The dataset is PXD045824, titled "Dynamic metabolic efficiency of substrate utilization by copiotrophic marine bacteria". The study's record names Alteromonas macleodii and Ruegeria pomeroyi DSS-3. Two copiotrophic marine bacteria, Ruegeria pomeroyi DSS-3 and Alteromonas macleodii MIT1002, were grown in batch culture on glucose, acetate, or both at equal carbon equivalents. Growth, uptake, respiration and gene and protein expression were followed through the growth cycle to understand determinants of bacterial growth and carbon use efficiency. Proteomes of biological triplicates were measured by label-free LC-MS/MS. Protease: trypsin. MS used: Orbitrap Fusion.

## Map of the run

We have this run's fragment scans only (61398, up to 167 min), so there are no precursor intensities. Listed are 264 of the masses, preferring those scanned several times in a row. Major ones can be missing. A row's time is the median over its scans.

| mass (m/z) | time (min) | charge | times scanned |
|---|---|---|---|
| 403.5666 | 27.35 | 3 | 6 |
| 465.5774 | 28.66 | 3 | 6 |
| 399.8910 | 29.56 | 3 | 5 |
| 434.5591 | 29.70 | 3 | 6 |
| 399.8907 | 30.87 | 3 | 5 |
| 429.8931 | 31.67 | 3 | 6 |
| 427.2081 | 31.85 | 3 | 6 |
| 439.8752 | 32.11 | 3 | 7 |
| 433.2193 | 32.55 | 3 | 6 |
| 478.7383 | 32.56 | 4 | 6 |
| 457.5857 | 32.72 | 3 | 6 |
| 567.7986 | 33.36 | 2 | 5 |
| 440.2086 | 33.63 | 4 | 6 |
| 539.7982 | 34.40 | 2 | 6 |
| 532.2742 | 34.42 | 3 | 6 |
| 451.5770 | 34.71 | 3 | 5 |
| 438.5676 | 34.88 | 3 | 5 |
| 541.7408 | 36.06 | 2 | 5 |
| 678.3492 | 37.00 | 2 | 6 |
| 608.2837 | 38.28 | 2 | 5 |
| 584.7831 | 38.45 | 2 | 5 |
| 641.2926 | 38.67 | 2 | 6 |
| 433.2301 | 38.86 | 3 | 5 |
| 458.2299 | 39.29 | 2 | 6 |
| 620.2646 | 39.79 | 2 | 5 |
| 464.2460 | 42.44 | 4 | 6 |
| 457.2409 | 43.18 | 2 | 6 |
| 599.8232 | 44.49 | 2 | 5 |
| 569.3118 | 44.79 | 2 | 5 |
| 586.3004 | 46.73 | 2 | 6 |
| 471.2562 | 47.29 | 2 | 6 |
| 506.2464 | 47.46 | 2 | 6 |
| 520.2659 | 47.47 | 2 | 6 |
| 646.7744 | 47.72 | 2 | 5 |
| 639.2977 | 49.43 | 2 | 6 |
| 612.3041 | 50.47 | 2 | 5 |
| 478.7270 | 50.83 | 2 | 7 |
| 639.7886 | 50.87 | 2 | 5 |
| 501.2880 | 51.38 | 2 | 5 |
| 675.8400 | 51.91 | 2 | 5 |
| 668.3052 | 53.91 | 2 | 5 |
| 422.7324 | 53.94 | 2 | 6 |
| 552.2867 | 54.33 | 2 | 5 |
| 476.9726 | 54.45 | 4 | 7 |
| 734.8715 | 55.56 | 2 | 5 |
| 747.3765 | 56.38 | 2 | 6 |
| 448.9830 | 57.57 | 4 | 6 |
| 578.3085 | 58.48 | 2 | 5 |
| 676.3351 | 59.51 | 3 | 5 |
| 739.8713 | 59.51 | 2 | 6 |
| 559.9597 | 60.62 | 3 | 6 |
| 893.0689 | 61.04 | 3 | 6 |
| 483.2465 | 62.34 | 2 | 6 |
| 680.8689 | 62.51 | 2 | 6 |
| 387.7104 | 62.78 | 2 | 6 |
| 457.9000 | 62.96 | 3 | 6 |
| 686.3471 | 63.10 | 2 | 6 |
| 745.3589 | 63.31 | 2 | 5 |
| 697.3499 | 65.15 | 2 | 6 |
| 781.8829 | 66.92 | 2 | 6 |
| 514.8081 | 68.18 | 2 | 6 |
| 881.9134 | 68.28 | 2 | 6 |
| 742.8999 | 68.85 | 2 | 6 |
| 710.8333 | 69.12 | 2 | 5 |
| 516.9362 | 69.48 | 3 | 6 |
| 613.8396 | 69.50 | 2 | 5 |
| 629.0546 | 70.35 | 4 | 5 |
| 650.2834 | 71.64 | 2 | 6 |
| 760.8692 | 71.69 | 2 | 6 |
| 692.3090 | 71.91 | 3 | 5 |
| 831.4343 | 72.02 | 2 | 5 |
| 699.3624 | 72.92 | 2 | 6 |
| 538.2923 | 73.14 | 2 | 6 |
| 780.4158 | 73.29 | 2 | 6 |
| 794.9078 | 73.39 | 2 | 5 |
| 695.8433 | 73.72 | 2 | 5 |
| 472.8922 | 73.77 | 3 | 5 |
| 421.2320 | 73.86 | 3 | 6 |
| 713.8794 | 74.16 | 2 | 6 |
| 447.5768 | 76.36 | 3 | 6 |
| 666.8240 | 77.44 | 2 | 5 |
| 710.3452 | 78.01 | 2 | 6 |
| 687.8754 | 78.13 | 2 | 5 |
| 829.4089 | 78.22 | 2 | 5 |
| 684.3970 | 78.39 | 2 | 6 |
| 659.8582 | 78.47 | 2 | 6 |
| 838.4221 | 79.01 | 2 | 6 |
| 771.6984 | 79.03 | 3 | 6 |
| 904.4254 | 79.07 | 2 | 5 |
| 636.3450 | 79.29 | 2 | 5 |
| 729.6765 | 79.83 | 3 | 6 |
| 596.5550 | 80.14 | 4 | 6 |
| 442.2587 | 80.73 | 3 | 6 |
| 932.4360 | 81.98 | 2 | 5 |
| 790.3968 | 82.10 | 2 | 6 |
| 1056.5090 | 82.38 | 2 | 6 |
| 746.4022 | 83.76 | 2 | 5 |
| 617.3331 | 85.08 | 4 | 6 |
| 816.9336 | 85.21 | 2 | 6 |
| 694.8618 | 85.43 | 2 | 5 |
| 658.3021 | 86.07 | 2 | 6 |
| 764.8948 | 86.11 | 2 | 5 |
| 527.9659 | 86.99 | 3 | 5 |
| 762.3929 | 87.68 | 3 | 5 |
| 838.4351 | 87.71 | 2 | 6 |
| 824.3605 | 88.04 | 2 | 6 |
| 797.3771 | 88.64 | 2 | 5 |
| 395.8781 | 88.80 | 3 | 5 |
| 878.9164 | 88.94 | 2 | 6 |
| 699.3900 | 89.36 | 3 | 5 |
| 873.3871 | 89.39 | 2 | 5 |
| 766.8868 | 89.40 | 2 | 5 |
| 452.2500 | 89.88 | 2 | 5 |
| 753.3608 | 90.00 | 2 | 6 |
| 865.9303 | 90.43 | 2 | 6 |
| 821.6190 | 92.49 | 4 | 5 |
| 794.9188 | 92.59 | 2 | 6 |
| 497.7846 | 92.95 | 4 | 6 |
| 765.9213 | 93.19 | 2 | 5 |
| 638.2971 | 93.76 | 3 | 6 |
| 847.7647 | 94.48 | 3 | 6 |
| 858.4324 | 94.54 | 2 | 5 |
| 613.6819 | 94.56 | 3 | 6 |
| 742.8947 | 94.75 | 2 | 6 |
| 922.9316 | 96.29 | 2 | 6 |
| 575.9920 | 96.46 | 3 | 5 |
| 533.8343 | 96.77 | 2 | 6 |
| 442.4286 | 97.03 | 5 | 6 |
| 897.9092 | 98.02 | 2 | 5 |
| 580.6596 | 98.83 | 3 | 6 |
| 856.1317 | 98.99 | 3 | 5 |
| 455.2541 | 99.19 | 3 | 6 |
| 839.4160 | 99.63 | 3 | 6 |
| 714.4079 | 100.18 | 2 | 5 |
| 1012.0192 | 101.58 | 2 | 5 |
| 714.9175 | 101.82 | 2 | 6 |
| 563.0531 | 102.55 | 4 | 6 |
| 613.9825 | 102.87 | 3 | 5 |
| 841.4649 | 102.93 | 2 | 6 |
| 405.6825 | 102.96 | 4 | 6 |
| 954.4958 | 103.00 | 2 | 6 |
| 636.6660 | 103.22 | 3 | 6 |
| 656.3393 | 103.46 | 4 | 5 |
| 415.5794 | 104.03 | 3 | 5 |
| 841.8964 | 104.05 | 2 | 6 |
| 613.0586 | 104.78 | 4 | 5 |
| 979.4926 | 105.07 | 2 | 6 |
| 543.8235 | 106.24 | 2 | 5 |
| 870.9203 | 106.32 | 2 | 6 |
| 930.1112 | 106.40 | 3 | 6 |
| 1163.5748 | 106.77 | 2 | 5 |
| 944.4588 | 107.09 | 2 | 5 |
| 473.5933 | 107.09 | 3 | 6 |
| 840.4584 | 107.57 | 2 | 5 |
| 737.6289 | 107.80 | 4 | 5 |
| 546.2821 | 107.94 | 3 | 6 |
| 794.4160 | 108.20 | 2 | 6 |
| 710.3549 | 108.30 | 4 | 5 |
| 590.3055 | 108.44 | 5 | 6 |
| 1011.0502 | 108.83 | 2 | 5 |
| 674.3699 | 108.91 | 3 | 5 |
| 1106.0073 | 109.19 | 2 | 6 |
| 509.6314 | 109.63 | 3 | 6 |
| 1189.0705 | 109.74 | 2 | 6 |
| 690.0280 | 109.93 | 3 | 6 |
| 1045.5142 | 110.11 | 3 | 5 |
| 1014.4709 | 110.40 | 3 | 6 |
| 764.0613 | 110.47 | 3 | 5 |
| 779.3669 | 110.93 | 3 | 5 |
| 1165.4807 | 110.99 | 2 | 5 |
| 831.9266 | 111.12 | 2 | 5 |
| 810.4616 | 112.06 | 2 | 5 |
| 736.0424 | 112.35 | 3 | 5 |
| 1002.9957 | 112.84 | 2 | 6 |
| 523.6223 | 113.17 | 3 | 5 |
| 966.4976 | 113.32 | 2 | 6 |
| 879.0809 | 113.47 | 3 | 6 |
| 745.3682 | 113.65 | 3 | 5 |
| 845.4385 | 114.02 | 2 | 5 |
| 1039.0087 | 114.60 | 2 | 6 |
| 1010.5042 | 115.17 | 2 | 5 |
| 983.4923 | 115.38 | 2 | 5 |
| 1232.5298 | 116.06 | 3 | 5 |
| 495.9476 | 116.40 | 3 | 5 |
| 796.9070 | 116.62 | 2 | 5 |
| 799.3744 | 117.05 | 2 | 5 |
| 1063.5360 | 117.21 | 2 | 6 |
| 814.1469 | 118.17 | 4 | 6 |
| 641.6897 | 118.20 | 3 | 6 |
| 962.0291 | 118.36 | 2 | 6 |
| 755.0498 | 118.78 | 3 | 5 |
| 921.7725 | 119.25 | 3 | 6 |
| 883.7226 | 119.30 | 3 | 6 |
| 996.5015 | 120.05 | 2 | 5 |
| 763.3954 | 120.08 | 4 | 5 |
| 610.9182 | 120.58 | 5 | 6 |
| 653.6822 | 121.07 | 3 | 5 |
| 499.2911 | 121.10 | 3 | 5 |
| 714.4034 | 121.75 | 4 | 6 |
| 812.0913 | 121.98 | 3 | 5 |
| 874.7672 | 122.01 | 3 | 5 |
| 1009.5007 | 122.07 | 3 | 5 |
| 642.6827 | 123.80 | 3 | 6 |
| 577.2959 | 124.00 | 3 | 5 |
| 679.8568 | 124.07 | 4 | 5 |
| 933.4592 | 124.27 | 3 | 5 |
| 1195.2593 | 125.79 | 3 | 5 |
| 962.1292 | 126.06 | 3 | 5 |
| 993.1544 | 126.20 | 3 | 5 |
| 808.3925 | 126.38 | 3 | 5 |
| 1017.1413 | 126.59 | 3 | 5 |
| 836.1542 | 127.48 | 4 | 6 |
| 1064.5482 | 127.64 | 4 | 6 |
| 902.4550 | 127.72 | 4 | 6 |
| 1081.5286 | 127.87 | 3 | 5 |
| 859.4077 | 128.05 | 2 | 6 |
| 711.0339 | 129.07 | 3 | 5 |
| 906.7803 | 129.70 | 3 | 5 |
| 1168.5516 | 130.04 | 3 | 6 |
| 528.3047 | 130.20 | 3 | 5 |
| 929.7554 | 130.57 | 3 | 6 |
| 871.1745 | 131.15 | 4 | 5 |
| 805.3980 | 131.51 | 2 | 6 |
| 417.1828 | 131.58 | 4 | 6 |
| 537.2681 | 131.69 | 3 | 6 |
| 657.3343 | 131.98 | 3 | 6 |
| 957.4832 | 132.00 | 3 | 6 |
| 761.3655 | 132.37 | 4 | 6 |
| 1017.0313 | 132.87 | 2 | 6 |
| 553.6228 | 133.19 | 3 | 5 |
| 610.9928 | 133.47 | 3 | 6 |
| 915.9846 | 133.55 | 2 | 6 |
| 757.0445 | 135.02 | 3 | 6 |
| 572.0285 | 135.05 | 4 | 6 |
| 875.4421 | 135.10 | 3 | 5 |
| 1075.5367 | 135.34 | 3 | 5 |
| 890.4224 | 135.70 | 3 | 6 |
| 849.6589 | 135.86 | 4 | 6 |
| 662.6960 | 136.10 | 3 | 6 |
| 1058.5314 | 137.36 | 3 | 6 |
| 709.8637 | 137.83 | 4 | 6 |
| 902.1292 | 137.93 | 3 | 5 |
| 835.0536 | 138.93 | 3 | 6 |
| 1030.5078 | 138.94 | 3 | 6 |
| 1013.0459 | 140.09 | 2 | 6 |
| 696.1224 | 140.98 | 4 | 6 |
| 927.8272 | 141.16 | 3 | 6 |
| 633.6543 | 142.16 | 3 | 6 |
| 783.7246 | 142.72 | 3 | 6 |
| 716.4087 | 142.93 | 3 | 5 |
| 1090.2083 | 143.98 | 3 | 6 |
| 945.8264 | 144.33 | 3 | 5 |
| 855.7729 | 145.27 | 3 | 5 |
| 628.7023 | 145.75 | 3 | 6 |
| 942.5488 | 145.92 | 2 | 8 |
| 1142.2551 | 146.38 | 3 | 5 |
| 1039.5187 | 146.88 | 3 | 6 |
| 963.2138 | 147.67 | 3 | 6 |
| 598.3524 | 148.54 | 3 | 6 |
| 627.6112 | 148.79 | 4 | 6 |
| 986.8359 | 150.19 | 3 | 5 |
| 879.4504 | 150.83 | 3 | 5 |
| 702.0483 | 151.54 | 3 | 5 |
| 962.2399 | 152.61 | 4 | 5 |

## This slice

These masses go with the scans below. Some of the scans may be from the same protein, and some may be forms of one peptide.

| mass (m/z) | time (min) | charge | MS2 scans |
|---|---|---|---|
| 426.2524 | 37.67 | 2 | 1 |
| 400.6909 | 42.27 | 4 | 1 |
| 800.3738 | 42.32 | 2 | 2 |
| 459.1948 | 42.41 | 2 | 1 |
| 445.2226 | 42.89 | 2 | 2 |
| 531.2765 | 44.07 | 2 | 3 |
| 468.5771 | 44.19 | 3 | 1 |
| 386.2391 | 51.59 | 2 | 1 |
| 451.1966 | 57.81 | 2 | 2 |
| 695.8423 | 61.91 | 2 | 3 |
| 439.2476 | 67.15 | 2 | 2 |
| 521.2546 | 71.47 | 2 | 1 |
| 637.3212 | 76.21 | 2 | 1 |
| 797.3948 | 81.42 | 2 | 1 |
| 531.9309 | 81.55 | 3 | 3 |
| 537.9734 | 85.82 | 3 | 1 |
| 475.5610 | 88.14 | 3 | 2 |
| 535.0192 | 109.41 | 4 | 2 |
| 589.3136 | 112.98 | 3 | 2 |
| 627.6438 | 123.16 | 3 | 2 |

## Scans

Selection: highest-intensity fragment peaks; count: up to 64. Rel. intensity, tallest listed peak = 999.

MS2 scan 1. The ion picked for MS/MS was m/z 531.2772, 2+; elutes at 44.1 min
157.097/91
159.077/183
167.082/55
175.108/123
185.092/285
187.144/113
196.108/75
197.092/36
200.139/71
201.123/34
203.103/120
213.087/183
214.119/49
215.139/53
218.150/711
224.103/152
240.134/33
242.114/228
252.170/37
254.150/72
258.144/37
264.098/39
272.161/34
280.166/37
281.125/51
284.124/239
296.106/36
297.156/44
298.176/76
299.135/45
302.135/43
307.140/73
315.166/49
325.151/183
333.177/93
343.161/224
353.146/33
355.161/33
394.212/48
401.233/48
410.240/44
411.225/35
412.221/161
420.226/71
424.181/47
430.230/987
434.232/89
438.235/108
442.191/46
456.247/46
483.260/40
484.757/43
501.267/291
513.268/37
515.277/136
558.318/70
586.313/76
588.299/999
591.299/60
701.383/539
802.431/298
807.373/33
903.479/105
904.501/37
ID: GTTTLSAPDAK
ID confidence: 0.99
From: Large ribosomal subunit protein bL35 (rpmI, Q5LMG4)
Fragment ions: 218.150 y2; 333.177 y3; 430.230 y4; 501.267 y5; 588.299 y6; 701.383 y7; 802.431 y8; 903.479 y9; 159.077 b2; 200.139 y2-H2O; 201.123 y2-NH3; 315.166 y3-H2O; 412.221 y4-H2O; 483.260 y5-H2O; 242.114 b3-H2O; 343.161 b4-H2O; 456.247 b5-H2O; 175.108 int TT-CO; 185.092 int PD-CO; 187.144 int TL-CO; 203.103 int TT; 213.087 int PD; 215.139 int TL; 254.150 int LSA-H2O; 272.161 int LSA; 284.124 int APD; 355.161 int APDA

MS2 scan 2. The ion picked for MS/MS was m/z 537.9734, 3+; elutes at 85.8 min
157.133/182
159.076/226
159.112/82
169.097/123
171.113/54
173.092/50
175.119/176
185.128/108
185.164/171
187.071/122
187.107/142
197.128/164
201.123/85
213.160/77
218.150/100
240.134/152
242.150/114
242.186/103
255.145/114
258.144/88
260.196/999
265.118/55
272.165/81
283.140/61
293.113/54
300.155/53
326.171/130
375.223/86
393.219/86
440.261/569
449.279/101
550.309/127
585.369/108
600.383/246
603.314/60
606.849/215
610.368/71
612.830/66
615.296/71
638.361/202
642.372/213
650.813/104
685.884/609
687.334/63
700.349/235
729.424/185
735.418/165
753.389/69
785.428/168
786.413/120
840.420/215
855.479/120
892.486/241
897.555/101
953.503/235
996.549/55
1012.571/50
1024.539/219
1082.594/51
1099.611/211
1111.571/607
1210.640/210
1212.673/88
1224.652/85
ID: AAVSALSDGRVPLDIK
ID confidence: 0.99
From: Arginine--tRNA ligase (argS, Q5LQI6)
Fragment ions: 260.196 y2; 375.223 y3; 897.555 y8; 449.279 y8²⁺; 1012.571 y9; 1099.611 y10; 550.309 y10²⁺; 606.849 y11²⁺; 642.372 y12²⁺; 685.884 y13²⁺; 735.418 y14²⁺; 242.150 b3; 242.186 y2-H2O; 240.134 int AVS-H2O; 258.144 int AVS; 326.171 int PLD

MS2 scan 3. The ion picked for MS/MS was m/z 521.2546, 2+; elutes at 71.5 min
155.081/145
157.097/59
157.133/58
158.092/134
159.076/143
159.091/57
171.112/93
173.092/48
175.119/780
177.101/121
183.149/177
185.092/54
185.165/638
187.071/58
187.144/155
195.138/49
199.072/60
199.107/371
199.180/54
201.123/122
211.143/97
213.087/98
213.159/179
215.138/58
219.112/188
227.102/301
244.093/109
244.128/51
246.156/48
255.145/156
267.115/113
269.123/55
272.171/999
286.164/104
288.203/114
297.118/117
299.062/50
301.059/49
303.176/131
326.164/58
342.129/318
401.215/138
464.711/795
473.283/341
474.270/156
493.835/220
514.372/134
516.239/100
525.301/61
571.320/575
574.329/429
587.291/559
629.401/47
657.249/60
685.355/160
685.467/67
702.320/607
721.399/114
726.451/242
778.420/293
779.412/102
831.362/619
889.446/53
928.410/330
ID: LPEDWEPR
ID confidence: 0.99
From: Arginine--tRNA ligase (argS, Q5LQI6)
Fragment ions: 175.119 y1; 272.171 y2; 401.215 y3; 587.291 y4; 702.320 y5; 831.362 y6; 928.410 y7; 464.711 y7²⁺; 211.143 b2; 158.092 y1-NH3; 255.145 y2-NH3; 183.149 a2; 199.107 int PE-CO; 227.102 int PE; 342.129 int PED; 657.249 int PEDWE; 159.091 W immonium
Probably co-isolated: LVADGSNQGFTGLQR/3 at m/z 521.60, with 213.159 b2; 303.176 y2; 473.283 y4; 574.329 y5; 721.399 y6; 778.420 y7

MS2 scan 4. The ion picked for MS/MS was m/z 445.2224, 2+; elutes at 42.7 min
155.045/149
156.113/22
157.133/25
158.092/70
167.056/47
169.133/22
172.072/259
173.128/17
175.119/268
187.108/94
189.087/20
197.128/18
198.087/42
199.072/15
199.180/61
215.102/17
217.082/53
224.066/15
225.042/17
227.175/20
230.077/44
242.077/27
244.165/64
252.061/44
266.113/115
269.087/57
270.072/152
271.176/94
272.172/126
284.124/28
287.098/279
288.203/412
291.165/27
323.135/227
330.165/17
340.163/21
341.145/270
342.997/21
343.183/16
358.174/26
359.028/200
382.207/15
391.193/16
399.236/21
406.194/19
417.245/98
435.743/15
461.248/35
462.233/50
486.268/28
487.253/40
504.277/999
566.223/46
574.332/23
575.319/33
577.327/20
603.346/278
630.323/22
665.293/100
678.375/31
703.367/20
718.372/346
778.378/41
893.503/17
ID: GNDVSELR
ID confidence: 0.99
From: Arginine--tRNA ligase (argS, Q5LQI6)
Fragment ions: 175.119 y1; 288.203 y2; 417.245 y3; 504.277 y4; 603.346 y5; 718.372 y6; 172.072 b2; 287.098 b3; 158.092 y1-NH3; 271.176 y2-NH3; 399.236 y3-H2O; 486.268 y4-H2O; 487.253 y4-NH3; 155.045 b2-NH3; 269.087 b3-H2O; 270.072 b3-NH3; 187.108 int VS; 189.087 int SE-CO; 199.072 int SE-H2O; 215.102 int DV; 217.082 int SE; 230.077 int ND; 330.165 int SEL

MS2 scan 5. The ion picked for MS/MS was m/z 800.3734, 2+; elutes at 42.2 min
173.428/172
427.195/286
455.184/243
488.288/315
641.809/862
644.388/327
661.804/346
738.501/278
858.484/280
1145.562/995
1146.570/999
ID: STEHGDDVDRPIMK
ID confidence: 0.90
From: Arginine--tRNA ligase (argS, Q5LQI6)
Fragment ions: 488.288 y4; 644.388 y5; 858.484 y7; 1145.562 y10; 641.809 y11²⁺; 455.184 b4; 661.804 b12²⁺; 427.195 a4; 1146.570 y10 13C

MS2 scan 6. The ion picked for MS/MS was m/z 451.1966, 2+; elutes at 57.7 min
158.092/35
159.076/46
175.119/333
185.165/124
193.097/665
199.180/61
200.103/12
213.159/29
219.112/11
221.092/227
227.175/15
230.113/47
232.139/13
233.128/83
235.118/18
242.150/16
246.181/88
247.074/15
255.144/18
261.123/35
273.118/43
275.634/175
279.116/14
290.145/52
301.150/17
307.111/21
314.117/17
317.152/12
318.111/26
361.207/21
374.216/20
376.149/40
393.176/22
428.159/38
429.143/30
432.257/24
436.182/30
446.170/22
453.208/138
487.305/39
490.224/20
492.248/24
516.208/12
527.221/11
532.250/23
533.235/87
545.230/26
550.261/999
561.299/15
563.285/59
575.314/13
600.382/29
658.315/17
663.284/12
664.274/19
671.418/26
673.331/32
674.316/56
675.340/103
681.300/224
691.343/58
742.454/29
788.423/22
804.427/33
ID: GYMPYDR
ID confidence: 0.99
From: Large ribosomal subunit protein bL35 (rpmI, Q5LMG4)
Fragment ions: 175.119 y1; 290.145 y2; 453.208 y3; 550.261 y4; 275.634 y4²⁺; 681.300 y5; 221.092 b2; 158.092 y1-NH3; 273.118 y2-NH3; 436.182 y3-NH3; 532.250 y4-H2O; 533.235 y4-NH3; 663.284 y5-H2O; 664.274 y5-NH3; 193.097 a2; 233.128 int PY-CO; 261.123 int PY; 376.149 int PYD

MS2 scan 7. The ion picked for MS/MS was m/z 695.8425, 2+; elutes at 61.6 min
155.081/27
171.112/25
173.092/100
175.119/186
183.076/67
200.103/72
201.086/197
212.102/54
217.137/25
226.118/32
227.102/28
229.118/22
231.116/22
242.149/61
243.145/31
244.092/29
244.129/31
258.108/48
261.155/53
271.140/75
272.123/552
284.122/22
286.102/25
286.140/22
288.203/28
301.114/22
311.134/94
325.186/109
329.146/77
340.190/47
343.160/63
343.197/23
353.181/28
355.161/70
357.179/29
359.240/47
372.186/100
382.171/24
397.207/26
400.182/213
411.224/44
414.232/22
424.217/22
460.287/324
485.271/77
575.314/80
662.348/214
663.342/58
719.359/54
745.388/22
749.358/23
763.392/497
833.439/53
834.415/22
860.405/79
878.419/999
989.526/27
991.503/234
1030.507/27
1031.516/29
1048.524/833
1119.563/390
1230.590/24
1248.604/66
ID: AAEAGIDTSDTALR
ID confidence: 0.99
From: Arginine--tRNA ligase (argS, Q5LQI6)
Fragment ions: 175.119 y1; 288.203 y2; 359.240 y3; 460.287 y4; 575.314 y5; 662.348 y6; 763.392 y7; 878.419 y8; 991.503 y9; 1048.524 y10; 1119.563 y11; 1248.604 y12; 272.123 b3; 343.160 b4; 400.182 b5; 745.388 y7-H2O; 860.405 y8-H2O; 1030.507 y10-H2O; 1230.590 y12-H2O; 382.171 b5-H2O; 244.129 a3; 372.186 a5; 155.081 int TA-H2O; 171.112 int GI; 173.092 int TA; 183.076 int AE-H2O; 201.086 int AE; 229.118 int ID; 242.149 int AGI; 258.108 int EAG; 286.140 int GID; 329.146 int AEAG; 357.179 int AGID; 1031.516 y10-H2O 13C

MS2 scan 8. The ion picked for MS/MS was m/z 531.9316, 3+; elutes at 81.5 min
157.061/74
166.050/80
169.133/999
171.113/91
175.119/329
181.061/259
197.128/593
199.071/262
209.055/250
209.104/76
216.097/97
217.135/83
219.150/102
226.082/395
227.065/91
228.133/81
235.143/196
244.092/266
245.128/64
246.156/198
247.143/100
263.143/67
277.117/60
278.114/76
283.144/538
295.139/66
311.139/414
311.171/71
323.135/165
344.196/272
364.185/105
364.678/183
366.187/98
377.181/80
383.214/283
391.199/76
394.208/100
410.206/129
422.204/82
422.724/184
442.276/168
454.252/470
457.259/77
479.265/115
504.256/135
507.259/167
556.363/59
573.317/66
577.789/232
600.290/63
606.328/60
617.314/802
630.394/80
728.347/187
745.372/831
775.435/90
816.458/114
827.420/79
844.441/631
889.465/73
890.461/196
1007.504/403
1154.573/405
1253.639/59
ID: ENPVFYVQYAHAR
ID confidence: 0.99
From: Arginine--tRNA ligase (argS, Q5LQI6)
Fragment ions: 175.119 y1; 246.156 y2; 383.214 y3; 454.252 y4; 617.314 y5; 745.372 y6; 844.441 y7; 422.724 y7²⁺; 1007.504 y8; 504.256 y8²⁺; 1154.573 y9; 577.789 y9²⁺; 1253.639 y10; 244.092 b2; 366.187 y3-NH3; 600.290 y5-NH3; 728.347 y6-NH3; 364.678 y6-NH3²⁺; 827.420 y7-NH3; 226.082 b2-H2O; 227.065 b2-NH3; 323.135 b3-H2O; 422.204 b4-H2O; 216.097 a2; 169.133 int PV-CO; 197.128 int PV; 209.104 int AH; 219.150 int VF-CO; 228.133 int VQ; 247.143 int VF; 283.144 int FY-CO; 311.139 int FY; 311.171 int NPV; 344.196 int PVF; 391.199 int YVQ; 410.206 int VFY; 507.259 int PVFY; 606.328 int PVFYV

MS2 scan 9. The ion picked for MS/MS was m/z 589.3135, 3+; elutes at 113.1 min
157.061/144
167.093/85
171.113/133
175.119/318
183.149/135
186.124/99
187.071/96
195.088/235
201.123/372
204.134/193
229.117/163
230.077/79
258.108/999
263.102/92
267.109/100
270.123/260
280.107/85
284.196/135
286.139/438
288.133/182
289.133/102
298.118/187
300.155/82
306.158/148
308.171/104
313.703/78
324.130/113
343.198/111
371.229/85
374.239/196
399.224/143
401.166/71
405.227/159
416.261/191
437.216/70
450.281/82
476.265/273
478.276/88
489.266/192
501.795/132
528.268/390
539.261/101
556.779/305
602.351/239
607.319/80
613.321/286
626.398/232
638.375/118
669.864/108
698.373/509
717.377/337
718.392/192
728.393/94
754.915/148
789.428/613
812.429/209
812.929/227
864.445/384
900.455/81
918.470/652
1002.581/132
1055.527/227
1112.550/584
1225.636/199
ID: AADLGLLGHEAELAVMR
ID confidence: 0.99
From: Arginine--tRNA ligase (argS, Q5LQI6)
Fragment ions: 175.119 y1; 306.158 y2; 405.227 y3; 476.265 y4; 718.392 y6; 789.428 y7; 918.470 y8; 1055.527 y9; 528.268 y9²⁺; 1112.550 y10; 556.779 y10²⁺; 1225.636 y11; 613.321 y11²⁺; 669.864 y12²⁺; 698.373 y13²⁺; 754.915 y14²⁺; 812.429 y15²⁺; 258.108 b3; 289.133 y2-NH3; 900.455 y8-H2O; 167.093 int GH-CO; 171.113 int LG; 187.071 int AD; 195.088 int GH; 201.123 int DL-CO; 229.117 int DL; 267.109 int HE; 284.196 int LGL; 286.139 int DLG; 300.155 int ADL; 308.171 int LGH; 324.130 int GHE; 399.224 int DLGL; 437.216 int LGHE; 812.929 y15²⁺ 13C
Probably co-isolated: EWFDLDGIGK/2 at m/z 590.29, with 204.134 y2; 374.239 y4; 489.266 y5; 602.351 y6; 717.377 y7; 864.445 y8

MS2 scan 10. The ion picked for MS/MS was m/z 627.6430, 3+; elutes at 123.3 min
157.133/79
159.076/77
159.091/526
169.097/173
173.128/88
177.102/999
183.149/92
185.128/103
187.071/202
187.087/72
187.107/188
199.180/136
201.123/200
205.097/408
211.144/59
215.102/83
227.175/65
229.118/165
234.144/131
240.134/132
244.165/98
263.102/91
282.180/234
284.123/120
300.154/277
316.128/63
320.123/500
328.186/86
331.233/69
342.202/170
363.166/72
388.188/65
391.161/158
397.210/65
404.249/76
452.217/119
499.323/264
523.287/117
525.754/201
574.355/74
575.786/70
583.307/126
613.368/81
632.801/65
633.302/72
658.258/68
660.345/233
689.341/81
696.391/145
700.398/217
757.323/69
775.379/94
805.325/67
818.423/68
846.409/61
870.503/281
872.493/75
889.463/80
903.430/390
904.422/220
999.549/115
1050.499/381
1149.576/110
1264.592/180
ID: GFDALIDVFGADHGGYVK
ID confidence: 0.99
From: Arginine--tRNA ligase (argS, Q5LQI6)
Fragment ions: 523.287 y5; 660.345 y6; 775.379 y7; 388.188 y7²⁺; 846.409 y8; 903.430 y9; 452.217 y9²⁺; 1050.499 y10; 525.754 y10²⁺; 1149.576 y11; 1264.592 y12; 632.801 y12²⁺; 689.341 y13²⁺; 205.097 b2; 320.123 b3; 391.161 b4; 187.087 b2-H2O; 177.102 a2; 363.166 a4; 157.133 int AL-CO; 159.076 int DA-CO; 185.128 int AL; 187.071 int DA; 187.107 int DV-CO; 199.180 int LI-CO; 215.102 int DV; 227.175 int LI; 229.118 int ID; 263.102 int FD; 300.154 int DAL; 328.186 int IDV; 342.202 int LID; 633.302 y12²⁺ 13C
Probably co-isolated: LSVDPALWEGLSNPAALK/3 at m/z 627.68, with 201.123 b2; 331.233 y3; 499.323 y5; 583.307 b6; 613.368 y6; 696.391 b7; 700.398 y7; 870.503 y9; 999.549 y10

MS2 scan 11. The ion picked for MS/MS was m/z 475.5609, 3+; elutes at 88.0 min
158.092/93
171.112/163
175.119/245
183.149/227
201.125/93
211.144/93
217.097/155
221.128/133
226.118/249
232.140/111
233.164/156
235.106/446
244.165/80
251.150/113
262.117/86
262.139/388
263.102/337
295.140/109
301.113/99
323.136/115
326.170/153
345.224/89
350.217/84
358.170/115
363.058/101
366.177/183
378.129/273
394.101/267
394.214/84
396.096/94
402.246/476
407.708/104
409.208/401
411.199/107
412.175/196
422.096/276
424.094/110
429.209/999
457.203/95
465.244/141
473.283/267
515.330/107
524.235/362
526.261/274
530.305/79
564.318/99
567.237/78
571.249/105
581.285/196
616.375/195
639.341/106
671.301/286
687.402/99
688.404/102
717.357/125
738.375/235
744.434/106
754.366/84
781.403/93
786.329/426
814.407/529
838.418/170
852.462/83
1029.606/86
ID: KNDAPLDFDFDK
ID confidence: 0.99
From: Arginine--tRNA ligase (argS, Q5LQI6)
Fragment ions: 262.139 y2; 409.208 y3; 524.235 y4; 671.301 y5; 786.329 y6; 358.170 b3; 429.209 b4; 526.261 b5; 639.341 b6; 754.366 b7; 226.118 b2-NH3; 411.199 b4-H2O; 301.113 int NDA; 326.170 int PLD; 378.129 int DFD

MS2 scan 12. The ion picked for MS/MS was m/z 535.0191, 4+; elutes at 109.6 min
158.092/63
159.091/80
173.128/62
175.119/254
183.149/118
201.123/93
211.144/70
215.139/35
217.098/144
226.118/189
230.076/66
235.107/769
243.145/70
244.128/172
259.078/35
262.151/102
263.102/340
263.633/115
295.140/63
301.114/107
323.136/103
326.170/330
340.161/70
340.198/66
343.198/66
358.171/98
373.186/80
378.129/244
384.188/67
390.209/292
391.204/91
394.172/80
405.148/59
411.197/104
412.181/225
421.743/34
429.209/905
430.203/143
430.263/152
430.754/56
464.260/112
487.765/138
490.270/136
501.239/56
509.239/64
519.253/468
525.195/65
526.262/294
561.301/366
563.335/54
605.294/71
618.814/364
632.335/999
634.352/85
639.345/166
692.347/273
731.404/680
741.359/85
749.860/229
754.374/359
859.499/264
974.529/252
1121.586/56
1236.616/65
Against scan 11, this peptide measures about 712.39 Da heavier. The peaks in common include that scan's b3, b4, b5, b6 and b7. Moved by the same mass: scan 11's y2 to 974.529 (y8 here), y3 to 1121.586 (y9 here), y4 to 1236.616 (y10 here).
ID: KNDAPLDFDFDKVLEQSR
ID confidence: 0.99
From: Arginine--tRNA ligase (argS, Q5LQI6)
Fragment ions: 175.119 y1; 262.151 y2; 390.209 y3; 519.253 y4; 632.335 y5; 731.404 y6; 859.499 y7; 974.529 y8; 487.765 y8²⁺; 1121.586 y9; 561.301 y9²⁺; 1236.616 y10; 618.814 y10²⁺; 692.347 y11²⁺; 749.860 y12²⁺; 243.145 b2; 358.171 b3; 429.209 b4; 526.262 b5; 263.633 b5²⁺; 639.345 b6; 754.374 b7; 158.092 y1-NH3; 373.186 y3-NH3; 501.239 y4-H2O; 421.743 y7-NH3²⁺; 226.118 b2-NH3; 340.161 b3-H2O; 411.197 b4-H2O; 412.181 b4-NH3; 509.239 b5-NH3; 183.149 int PL-CO; 211.144 int PL; 230.076 int ND; 235.107 int DF-CO; 244.128 int DK; 263.102 int DF; 301.114 int NDA; 326.170 int PLD; 343.198 int DKV; 378.129 int DFD; 525.195 int DFDF

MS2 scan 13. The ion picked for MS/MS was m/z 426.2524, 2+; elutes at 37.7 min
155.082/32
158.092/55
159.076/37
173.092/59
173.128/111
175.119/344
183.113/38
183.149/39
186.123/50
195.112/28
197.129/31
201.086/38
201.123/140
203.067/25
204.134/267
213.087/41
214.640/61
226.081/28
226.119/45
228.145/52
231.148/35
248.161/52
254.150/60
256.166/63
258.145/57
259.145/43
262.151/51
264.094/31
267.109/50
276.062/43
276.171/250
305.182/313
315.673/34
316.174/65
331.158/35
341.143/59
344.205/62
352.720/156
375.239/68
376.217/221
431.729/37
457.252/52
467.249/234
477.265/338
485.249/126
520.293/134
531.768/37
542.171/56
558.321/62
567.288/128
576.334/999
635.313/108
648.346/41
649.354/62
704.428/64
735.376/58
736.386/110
ID: FKVTATGK
ID confidence: 0.99
From: Large ribosomal subunit protein bL35 (rpmI, Q5LMG4)
Fragment ions: 204.134 y2; 305.182 y3; 376.217 y4; 477.265 y5; 576.334 y6; 704.428 y7; 352.720 y7²⁺; 276.171 b2; 375.239 b3; 186.123 y2-H2O; 558.321 y6-H2O; 344.205 y7-NH3²⁺; 259.145 b2-NH3; 316.174 b6-NH3²⁺; 155.082 int TA-H2O; 159.076 int TG; 173.092 int TA; 173.128 int VT-CO; 183.113 int VT-H2O; 201.123 int VT; 331.158 int TATG

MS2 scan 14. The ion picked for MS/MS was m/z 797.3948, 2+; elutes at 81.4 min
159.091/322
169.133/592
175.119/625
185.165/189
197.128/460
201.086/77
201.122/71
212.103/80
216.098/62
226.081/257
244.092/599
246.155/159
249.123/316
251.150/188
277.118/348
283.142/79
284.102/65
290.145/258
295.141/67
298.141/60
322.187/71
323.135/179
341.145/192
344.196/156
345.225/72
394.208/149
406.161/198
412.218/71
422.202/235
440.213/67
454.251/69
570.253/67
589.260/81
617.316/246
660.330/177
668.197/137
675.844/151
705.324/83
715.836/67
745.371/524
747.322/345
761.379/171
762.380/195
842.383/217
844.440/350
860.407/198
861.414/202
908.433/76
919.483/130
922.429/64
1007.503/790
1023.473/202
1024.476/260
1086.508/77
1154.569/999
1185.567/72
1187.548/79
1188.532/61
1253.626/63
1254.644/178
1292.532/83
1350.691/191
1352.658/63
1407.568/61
The same neutral mass as scan 8, in a different charge state and at about the same time. Shared peaks include that scan's y1, y2, y4, y5, y6, y7, y8 and y9.
ID: ENPVFYVQYAHAR
ID confidence: 0.99
From: Arginine--tRNA ligase (argS, Q5LQI6)
Fragment ions: 175.119 y1; 246.155 y2; 454.251 y4; 617.316 y5; 745.371 y6; 844.440 y7; 1007.503 y8; 1154.569 y9; 1350.691 y11; 675.844 y11²⁺; 244.092 b2; 341.145 b3; 440.213 b4; 226.081 b2-H2O; 323.135 b3-H2O; 422.202 b4-H2O; 570.253 b5-NH3; 216.098 a2; 412.218 a4; 169.133 int PV-CO; 197.128 int PV; 212.103 int NP; 344.196 int PVF
Probably co-isolated: FEEYYLGTSPDDR/2 at m/z 796.35, with 277.118 b2; 290.145 y2; 406.161 b3; 589.260 y5; 747.322 y7; 860.407 y8; 1023.473 y9

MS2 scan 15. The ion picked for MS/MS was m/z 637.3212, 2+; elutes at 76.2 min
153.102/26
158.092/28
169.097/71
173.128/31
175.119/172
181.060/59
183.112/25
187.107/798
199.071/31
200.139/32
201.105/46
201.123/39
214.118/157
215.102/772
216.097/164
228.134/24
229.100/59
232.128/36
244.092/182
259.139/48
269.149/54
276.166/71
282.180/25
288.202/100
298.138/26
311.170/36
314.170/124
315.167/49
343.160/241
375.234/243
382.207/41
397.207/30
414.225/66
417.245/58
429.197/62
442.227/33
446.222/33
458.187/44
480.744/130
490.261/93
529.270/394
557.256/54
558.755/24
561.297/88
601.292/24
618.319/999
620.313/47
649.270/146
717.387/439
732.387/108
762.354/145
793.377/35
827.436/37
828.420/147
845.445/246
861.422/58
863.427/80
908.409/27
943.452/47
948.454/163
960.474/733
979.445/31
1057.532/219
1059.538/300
ID: DVVDQVGADVTR
ID confidence: 0.99
From: Arginine--tRNA ligase (argS, Q5LQI6)
Fragment ions: 175.119 y1; 276.166 y2; 375.234 y3; 490.261 y4; 561.297 y5; 618.319 y6; 717.387 y7; 845.445 y8; 960.474 y9; 480.744 y9²⁺; 1059.538 y10; 215.102 b2; 314.170 b3; 429.197 b4; 557.256 b5; 158.092 y1-NH3; 259.139 y2-NH3; 601.292 y6-NH3; 827.436 y8-H2O; 828.420 y8-NH3; 414.225 y8-H2O²⁺; 943.452 y9-NH3; 187.107 a2; 173.128 int VT-CO; 183.112 int VT-H2O; 200.139 int QV-CO; 201.123 int VT; 216.097 int DQ-CO; 228.134 int QV; 244.092 int DQ; 343.160 int VDQ; 442.227 int VVDQ
Probably co-isolated: AAALSVLGC[Carbamidomethyl]GAER/2 at m/z 637.83, with 214.118 b3; 649.270 y6; 762.354 y7; 861.422 y8; 948.454 y9

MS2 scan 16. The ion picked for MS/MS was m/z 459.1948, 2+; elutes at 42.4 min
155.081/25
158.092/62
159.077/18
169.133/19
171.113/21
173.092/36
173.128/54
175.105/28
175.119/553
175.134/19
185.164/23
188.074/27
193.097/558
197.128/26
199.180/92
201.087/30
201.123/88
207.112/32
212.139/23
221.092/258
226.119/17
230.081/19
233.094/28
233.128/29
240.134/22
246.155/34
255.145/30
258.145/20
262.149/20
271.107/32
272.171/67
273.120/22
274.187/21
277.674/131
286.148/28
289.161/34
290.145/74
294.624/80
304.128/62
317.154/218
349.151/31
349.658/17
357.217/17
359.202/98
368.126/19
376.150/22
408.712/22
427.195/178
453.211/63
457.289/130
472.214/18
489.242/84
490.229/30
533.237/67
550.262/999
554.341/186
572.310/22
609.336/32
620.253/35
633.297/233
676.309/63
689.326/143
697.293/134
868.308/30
Against scan 6, this peptide measures about 16.00 Da heavier. Recurring here: scan 6's b2, y1, y2, y3 and y4. Moved by the same mass: scan 6's y5 to 697.293.
ID: GYM[Oxidation]PYDR
ID confidence: 0.99
From: Large ribosomal subunit protein bL35 (rpmI, Q5LMG4)
Fragment ions: 175.119 y1; 290.145 y2; 453.211 y3; 550.262 y4; 697.293 y5; 349.151 y5²⁺; 221.092 b2; 368.126 b3; 158.092 y1-NH3; 273.120 y2-NH3; 533.237 y4-NH3; 633.297 y5-CH4SO; 317.154 y5-CH4SO²⁺; 304.128 b3-CH4SO; 193.097 a2; 427.195 precursor-CH4SO²⁺; 376.150 int PYD

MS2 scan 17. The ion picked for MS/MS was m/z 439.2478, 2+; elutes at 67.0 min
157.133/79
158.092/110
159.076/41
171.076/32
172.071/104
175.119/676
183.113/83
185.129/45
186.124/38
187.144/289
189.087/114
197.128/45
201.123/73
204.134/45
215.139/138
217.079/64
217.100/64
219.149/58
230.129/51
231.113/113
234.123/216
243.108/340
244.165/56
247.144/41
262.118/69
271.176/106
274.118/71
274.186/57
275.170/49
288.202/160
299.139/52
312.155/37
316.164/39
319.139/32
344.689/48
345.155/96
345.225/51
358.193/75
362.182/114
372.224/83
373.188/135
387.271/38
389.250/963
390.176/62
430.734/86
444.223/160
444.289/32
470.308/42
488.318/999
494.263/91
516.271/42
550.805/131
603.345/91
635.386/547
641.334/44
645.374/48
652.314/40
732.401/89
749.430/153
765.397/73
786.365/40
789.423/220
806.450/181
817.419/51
ID: AGNFVTLR
ID confidence: 0.99
From: Arginine--tRNA ligase (argS, Q5LQI6)
Fragment ions: 175.119 y1; 288.202 y2; 389.250 y3; 488.318 y4; 635.386 y5; 749.430 y6; 806.450 y7; 243.108 b3; 390.176 b4; 158.092 y1-NH3; 271.176 y2-NH3; 372.224 y3-NH3; 470.308 y4-H2O; 732.401 y6-NH3; 789.423 y7-NH3; 362.182 a4; 430.734 precursor-NH3²⁺; 172.071 int GN; 183.113 int VT-H2O; 187.144 int TL-CO; 197.128 int TL-H2O; 201.123 int VT; 215.139 int TL; 219.149 int FV-CO; 234.123 int NF-CO; 247.144 int FV; 262.118 int NF; 319.139 int GNF

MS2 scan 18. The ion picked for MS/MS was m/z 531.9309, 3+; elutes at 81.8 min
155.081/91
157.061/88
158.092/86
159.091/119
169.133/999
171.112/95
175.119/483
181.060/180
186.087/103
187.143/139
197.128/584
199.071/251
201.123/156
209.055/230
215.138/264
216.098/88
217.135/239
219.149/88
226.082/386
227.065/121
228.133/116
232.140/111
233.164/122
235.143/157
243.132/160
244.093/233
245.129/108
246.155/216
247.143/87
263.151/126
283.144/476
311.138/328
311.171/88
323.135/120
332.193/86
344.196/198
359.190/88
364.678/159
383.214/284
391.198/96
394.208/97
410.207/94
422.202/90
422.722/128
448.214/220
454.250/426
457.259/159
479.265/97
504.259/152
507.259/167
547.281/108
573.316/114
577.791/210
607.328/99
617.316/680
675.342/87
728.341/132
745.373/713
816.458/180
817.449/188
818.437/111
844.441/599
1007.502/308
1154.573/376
Same precursor as scan 8 and at about the same time. Shared peaks include scan 8's y5, y6, y7, y7²⁺, y8, y8²⁺, y9 and y9²⁺.
ID: ENPVFYVQYAHAR
ID confidence: 0.99
From: Arginine--tRNA ligase (argS, Q5LQI6)
Fragment ions: 175.119 y1; 246.155 y2; 383.214 y3; 454.250 y4; 617.316 y5; 745.373 y6; 844.441 y7; 422.722 y7²⁺; 1007.502 y8; 504.259 y8²⁺; 1154.573 y9; 577.791 y9²⁺; 244.093 b2; 158.092 y1-NH3; 728.341 y6-NH3; 364.678 y6-NH3²⁺; 226.082 b2-H2O; 227.065 b2-NH3; 323.135 b3-H2O; 422.202 b4-H2O; 216.098 a2; 169.133 int PV-CO; 197.128 int PV; 219.149 int VF-CO; 228.133 int VQ; 247.143 int VF; 283.144 int FY-CO; 311.138 int FY; 311.171 int NPV; 344.196 int PVF; 391.198 int YVQ; 410.207 int VFY; 507.259 int PVFY

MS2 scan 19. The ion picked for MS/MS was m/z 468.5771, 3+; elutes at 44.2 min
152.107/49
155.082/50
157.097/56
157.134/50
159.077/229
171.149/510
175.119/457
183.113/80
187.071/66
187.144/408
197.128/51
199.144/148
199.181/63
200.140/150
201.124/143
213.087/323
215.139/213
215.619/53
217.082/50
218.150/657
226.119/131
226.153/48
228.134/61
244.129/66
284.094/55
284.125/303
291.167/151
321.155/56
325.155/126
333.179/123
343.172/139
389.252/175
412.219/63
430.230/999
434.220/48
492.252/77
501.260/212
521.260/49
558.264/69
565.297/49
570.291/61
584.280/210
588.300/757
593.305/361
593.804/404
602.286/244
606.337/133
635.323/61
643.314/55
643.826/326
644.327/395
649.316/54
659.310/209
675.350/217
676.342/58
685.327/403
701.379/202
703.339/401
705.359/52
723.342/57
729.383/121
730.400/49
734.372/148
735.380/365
Compared with scan 1, the neutral mass is about 342.17 Da heavier. Recurring here: scan 1's y2, y3, y4, y5, y6 and y7.
ID: DARGTTTLSAPDAK
ID confidence: 0.99
From: Large ribosomal subunit protein bL35 (rpmI, Q5LMG4)
Fragment ions: 218.150 y2; 333.179 y3; 430.230 y4; 215.619 y4²⁺; 501.260 y5; 588.300 y6; 701.379 y7; 187.071 b2; 343.172 b3; 602.286 b6; 703.339 b7; 200.140 y2-H2O; 201.124 y2-NH3; 412.219 y4-H2O; 570.291 y6-H2O; 584.280 b6-H2O; 685.327 b7-H2O; 159.077 a2; 187.144 int TL-CO; 197.128 int TL-H2O; 213.087 int PD; 215.139 int TL; 284.125 int APD

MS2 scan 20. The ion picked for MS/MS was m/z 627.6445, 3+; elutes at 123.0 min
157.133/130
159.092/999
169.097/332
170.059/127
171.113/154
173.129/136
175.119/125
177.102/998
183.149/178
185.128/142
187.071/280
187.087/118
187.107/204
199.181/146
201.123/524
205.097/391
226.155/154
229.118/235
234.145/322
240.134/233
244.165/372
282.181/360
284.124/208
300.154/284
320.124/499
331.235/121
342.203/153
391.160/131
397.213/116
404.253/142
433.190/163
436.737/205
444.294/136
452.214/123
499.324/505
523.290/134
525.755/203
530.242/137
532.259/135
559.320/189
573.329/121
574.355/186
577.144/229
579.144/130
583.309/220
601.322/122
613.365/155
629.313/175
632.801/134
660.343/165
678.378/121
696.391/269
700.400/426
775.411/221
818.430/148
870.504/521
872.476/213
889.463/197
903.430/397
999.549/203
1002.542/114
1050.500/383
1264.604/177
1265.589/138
The same precursor as scan 10 and at about the same time. Shared peaks include scan 10's y5, y6, y9, y9²⁺, y10, y10²⁺, y12 and y12²⁺.
ID: GFDALIDVFGADHGGYVK
ID confidence: 0.90
From: Arginine--tRNA ligase (argS, Q5LQI6)
Fragment ions: 523.290 y5; 660.343 y6; 903.430 y9; 452.214 y9²⁺; 1050.500 y10; 525.755 y10²⁺; 1264.604 y12; 632.801 y12²⁺; 205.097 b2; 320.124 b3; 391.160 b4; 187.087 b2-H2O; 177.102 a2; 300.154 int DAL; 342.203 int LID
Probably co-isolated: LSVDPALWEGLSNPAALK/3 at m/z 627.68, with 201.123 b2; 331.235 y3; 499.324 y5; 583.309 b6; 613.365 y6; 696.391 b7; 700.400 y7; 870.504 y9; 999.549 y10

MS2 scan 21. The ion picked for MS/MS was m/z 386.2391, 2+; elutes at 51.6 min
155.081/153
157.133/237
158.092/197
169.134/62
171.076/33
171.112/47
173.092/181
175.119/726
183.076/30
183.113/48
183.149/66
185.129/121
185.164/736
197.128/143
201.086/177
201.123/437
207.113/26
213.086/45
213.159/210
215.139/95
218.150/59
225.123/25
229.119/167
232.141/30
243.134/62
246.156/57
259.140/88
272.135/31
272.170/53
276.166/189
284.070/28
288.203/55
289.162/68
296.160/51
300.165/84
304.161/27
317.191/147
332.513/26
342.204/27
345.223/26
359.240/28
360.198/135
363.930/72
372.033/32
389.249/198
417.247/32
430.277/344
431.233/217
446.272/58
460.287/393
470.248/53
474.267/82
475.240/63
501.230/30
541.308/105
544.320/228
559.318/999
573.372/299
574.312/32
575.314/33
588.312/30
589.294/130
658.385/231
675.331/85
ID: LVEIAAR
ID confidence: 0.99
From: Arginine--tRNA ligase (argS, Q5LQI6)
Fragment ions: 175.119 y1; 246.156 y2; 317.191 y3; 430.277 y4; 559.318 y5; 658.385 y6; 213.159 b2; 342.204 b3; 158.092 y1-NH3; 300.165 y3-NH3; 541.308 y5-H2O; 185.164 a2; 157.133 int IA-CO; 185.129 int IA; 201.123 int VE-CO; 215.139 int EI-CO; 225.123 int EI-H2O; 229.119 int VE; 243.134 int EI

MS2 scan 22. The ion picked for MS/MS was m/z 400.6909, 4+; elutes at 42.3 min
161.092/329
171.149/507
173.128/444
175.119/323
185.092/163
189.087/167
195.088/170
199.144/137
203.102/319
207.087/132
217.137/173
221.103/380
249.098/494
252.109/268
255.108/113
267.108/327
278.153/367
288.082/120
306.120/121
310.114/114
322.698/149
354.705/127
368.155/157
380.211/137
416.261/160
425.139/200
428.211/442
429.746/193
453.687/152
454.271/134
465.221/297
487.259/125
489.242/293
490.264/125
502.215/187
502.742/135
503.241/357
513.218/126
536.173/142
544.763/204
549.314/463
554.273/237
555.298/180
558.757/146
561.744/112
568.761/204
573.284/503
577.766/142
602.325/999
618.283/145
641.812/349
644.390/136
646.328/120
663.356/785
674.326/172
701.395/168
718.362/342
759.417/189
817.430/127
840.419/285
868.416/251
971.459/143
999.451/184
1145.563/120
The same neutral mass as scan 5, in a different charge state and at about the same time. Shared peaks include that scan's y5, y10 and y11²⁺.
ID: STEHGDDVDRPIMK
ID confidence: 0.99
From: Arginine--tRNA ligase (argS, Q5LQI6)
Fragment ions: 278.153 y2; 644.390 y5; 322.698 y5²⁺; 759.417 y6; 380.211 y6²⁺; 429.746 y7²⁺; 487.259 y8²⁺; 1145.563 y10; 573.284 y10²⁺; 641.812 y11²⁺; 428.211 y11³⁺; 189.087 b2; 161.092 a2; 288.082 int GDD; 310.114 int HGD; 368.155 int TEH; 425.139 int HGDD

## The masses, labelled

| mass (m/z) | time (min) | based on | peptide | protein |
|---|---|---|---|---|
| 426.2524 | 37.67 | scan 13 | FKVTATGK | rpmI |
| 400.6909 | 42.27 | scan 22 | STEHGDDVDRPIMK | argS |
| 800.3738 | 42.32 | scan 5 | STEHGDDVDRPIMK | argS |
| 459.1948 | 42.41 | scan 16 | GYM[Oxidation]PYDR | rpmI |
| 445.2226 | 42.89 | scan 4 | GNDVSELR | argS |
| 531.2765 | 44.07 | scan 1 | GTTTLSAPDAK | rpmI |
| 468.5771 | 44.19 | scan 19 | DARGTTTLSAPDAK | rpmI |
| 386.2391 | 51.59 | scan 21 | LVEIAAR | argS |
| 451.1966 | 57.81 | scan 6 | GYMPYDR | rpmI |
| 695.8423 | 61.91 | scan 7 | AAEAGIDTSDTALR | argS |
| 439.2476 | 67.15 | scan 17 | AGNFVTLR | argS |
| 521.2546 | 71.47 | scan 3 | LPEDWEPR | argS |
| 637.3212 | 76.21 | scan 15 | DVVDQVGADVTR | argS |
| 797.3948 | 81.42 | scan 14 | ENPVFYVQYAHAR | argS |
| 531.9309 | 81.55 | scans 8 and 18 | ENPVFYVQYAHAR | argS |
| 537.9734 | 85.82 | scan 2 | AAVSALSDGRVPLDIK | argS |
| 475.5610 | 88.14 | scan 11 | KNDAPLDFDFDK | argS |
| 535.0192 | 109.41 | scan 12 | KNDAPLDFDFDKVLEQSR | argS |
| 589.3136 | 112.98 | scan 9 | AADLGLLGHEAELAVMR | argS |
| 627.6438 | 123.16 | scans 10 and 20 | GFDALIDVFGADHGGYVK | argS |

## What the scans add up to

- Scans 1, 6, 13, 16 and 19: 4 peptides of Large ribosomal subunit protein bL35 (rpmI, Q5LMG4). These scans cover residues 14-21, 43-56 and 60-66 of its 66 residues.
- Scans 2, 3, 4, 5, 7, 8, 9, 10, 11, 12, 14, 15, 17, 18, 20, 21 and 22: 13 peptides of Arginine--tRNA ligase (argS, Q5LQI6). These scans cover residues 296-303, 310-323, 345-362, 366-381, 401-420, 427-457, 465-495, 503-509 and 534-541 of its 581 residues.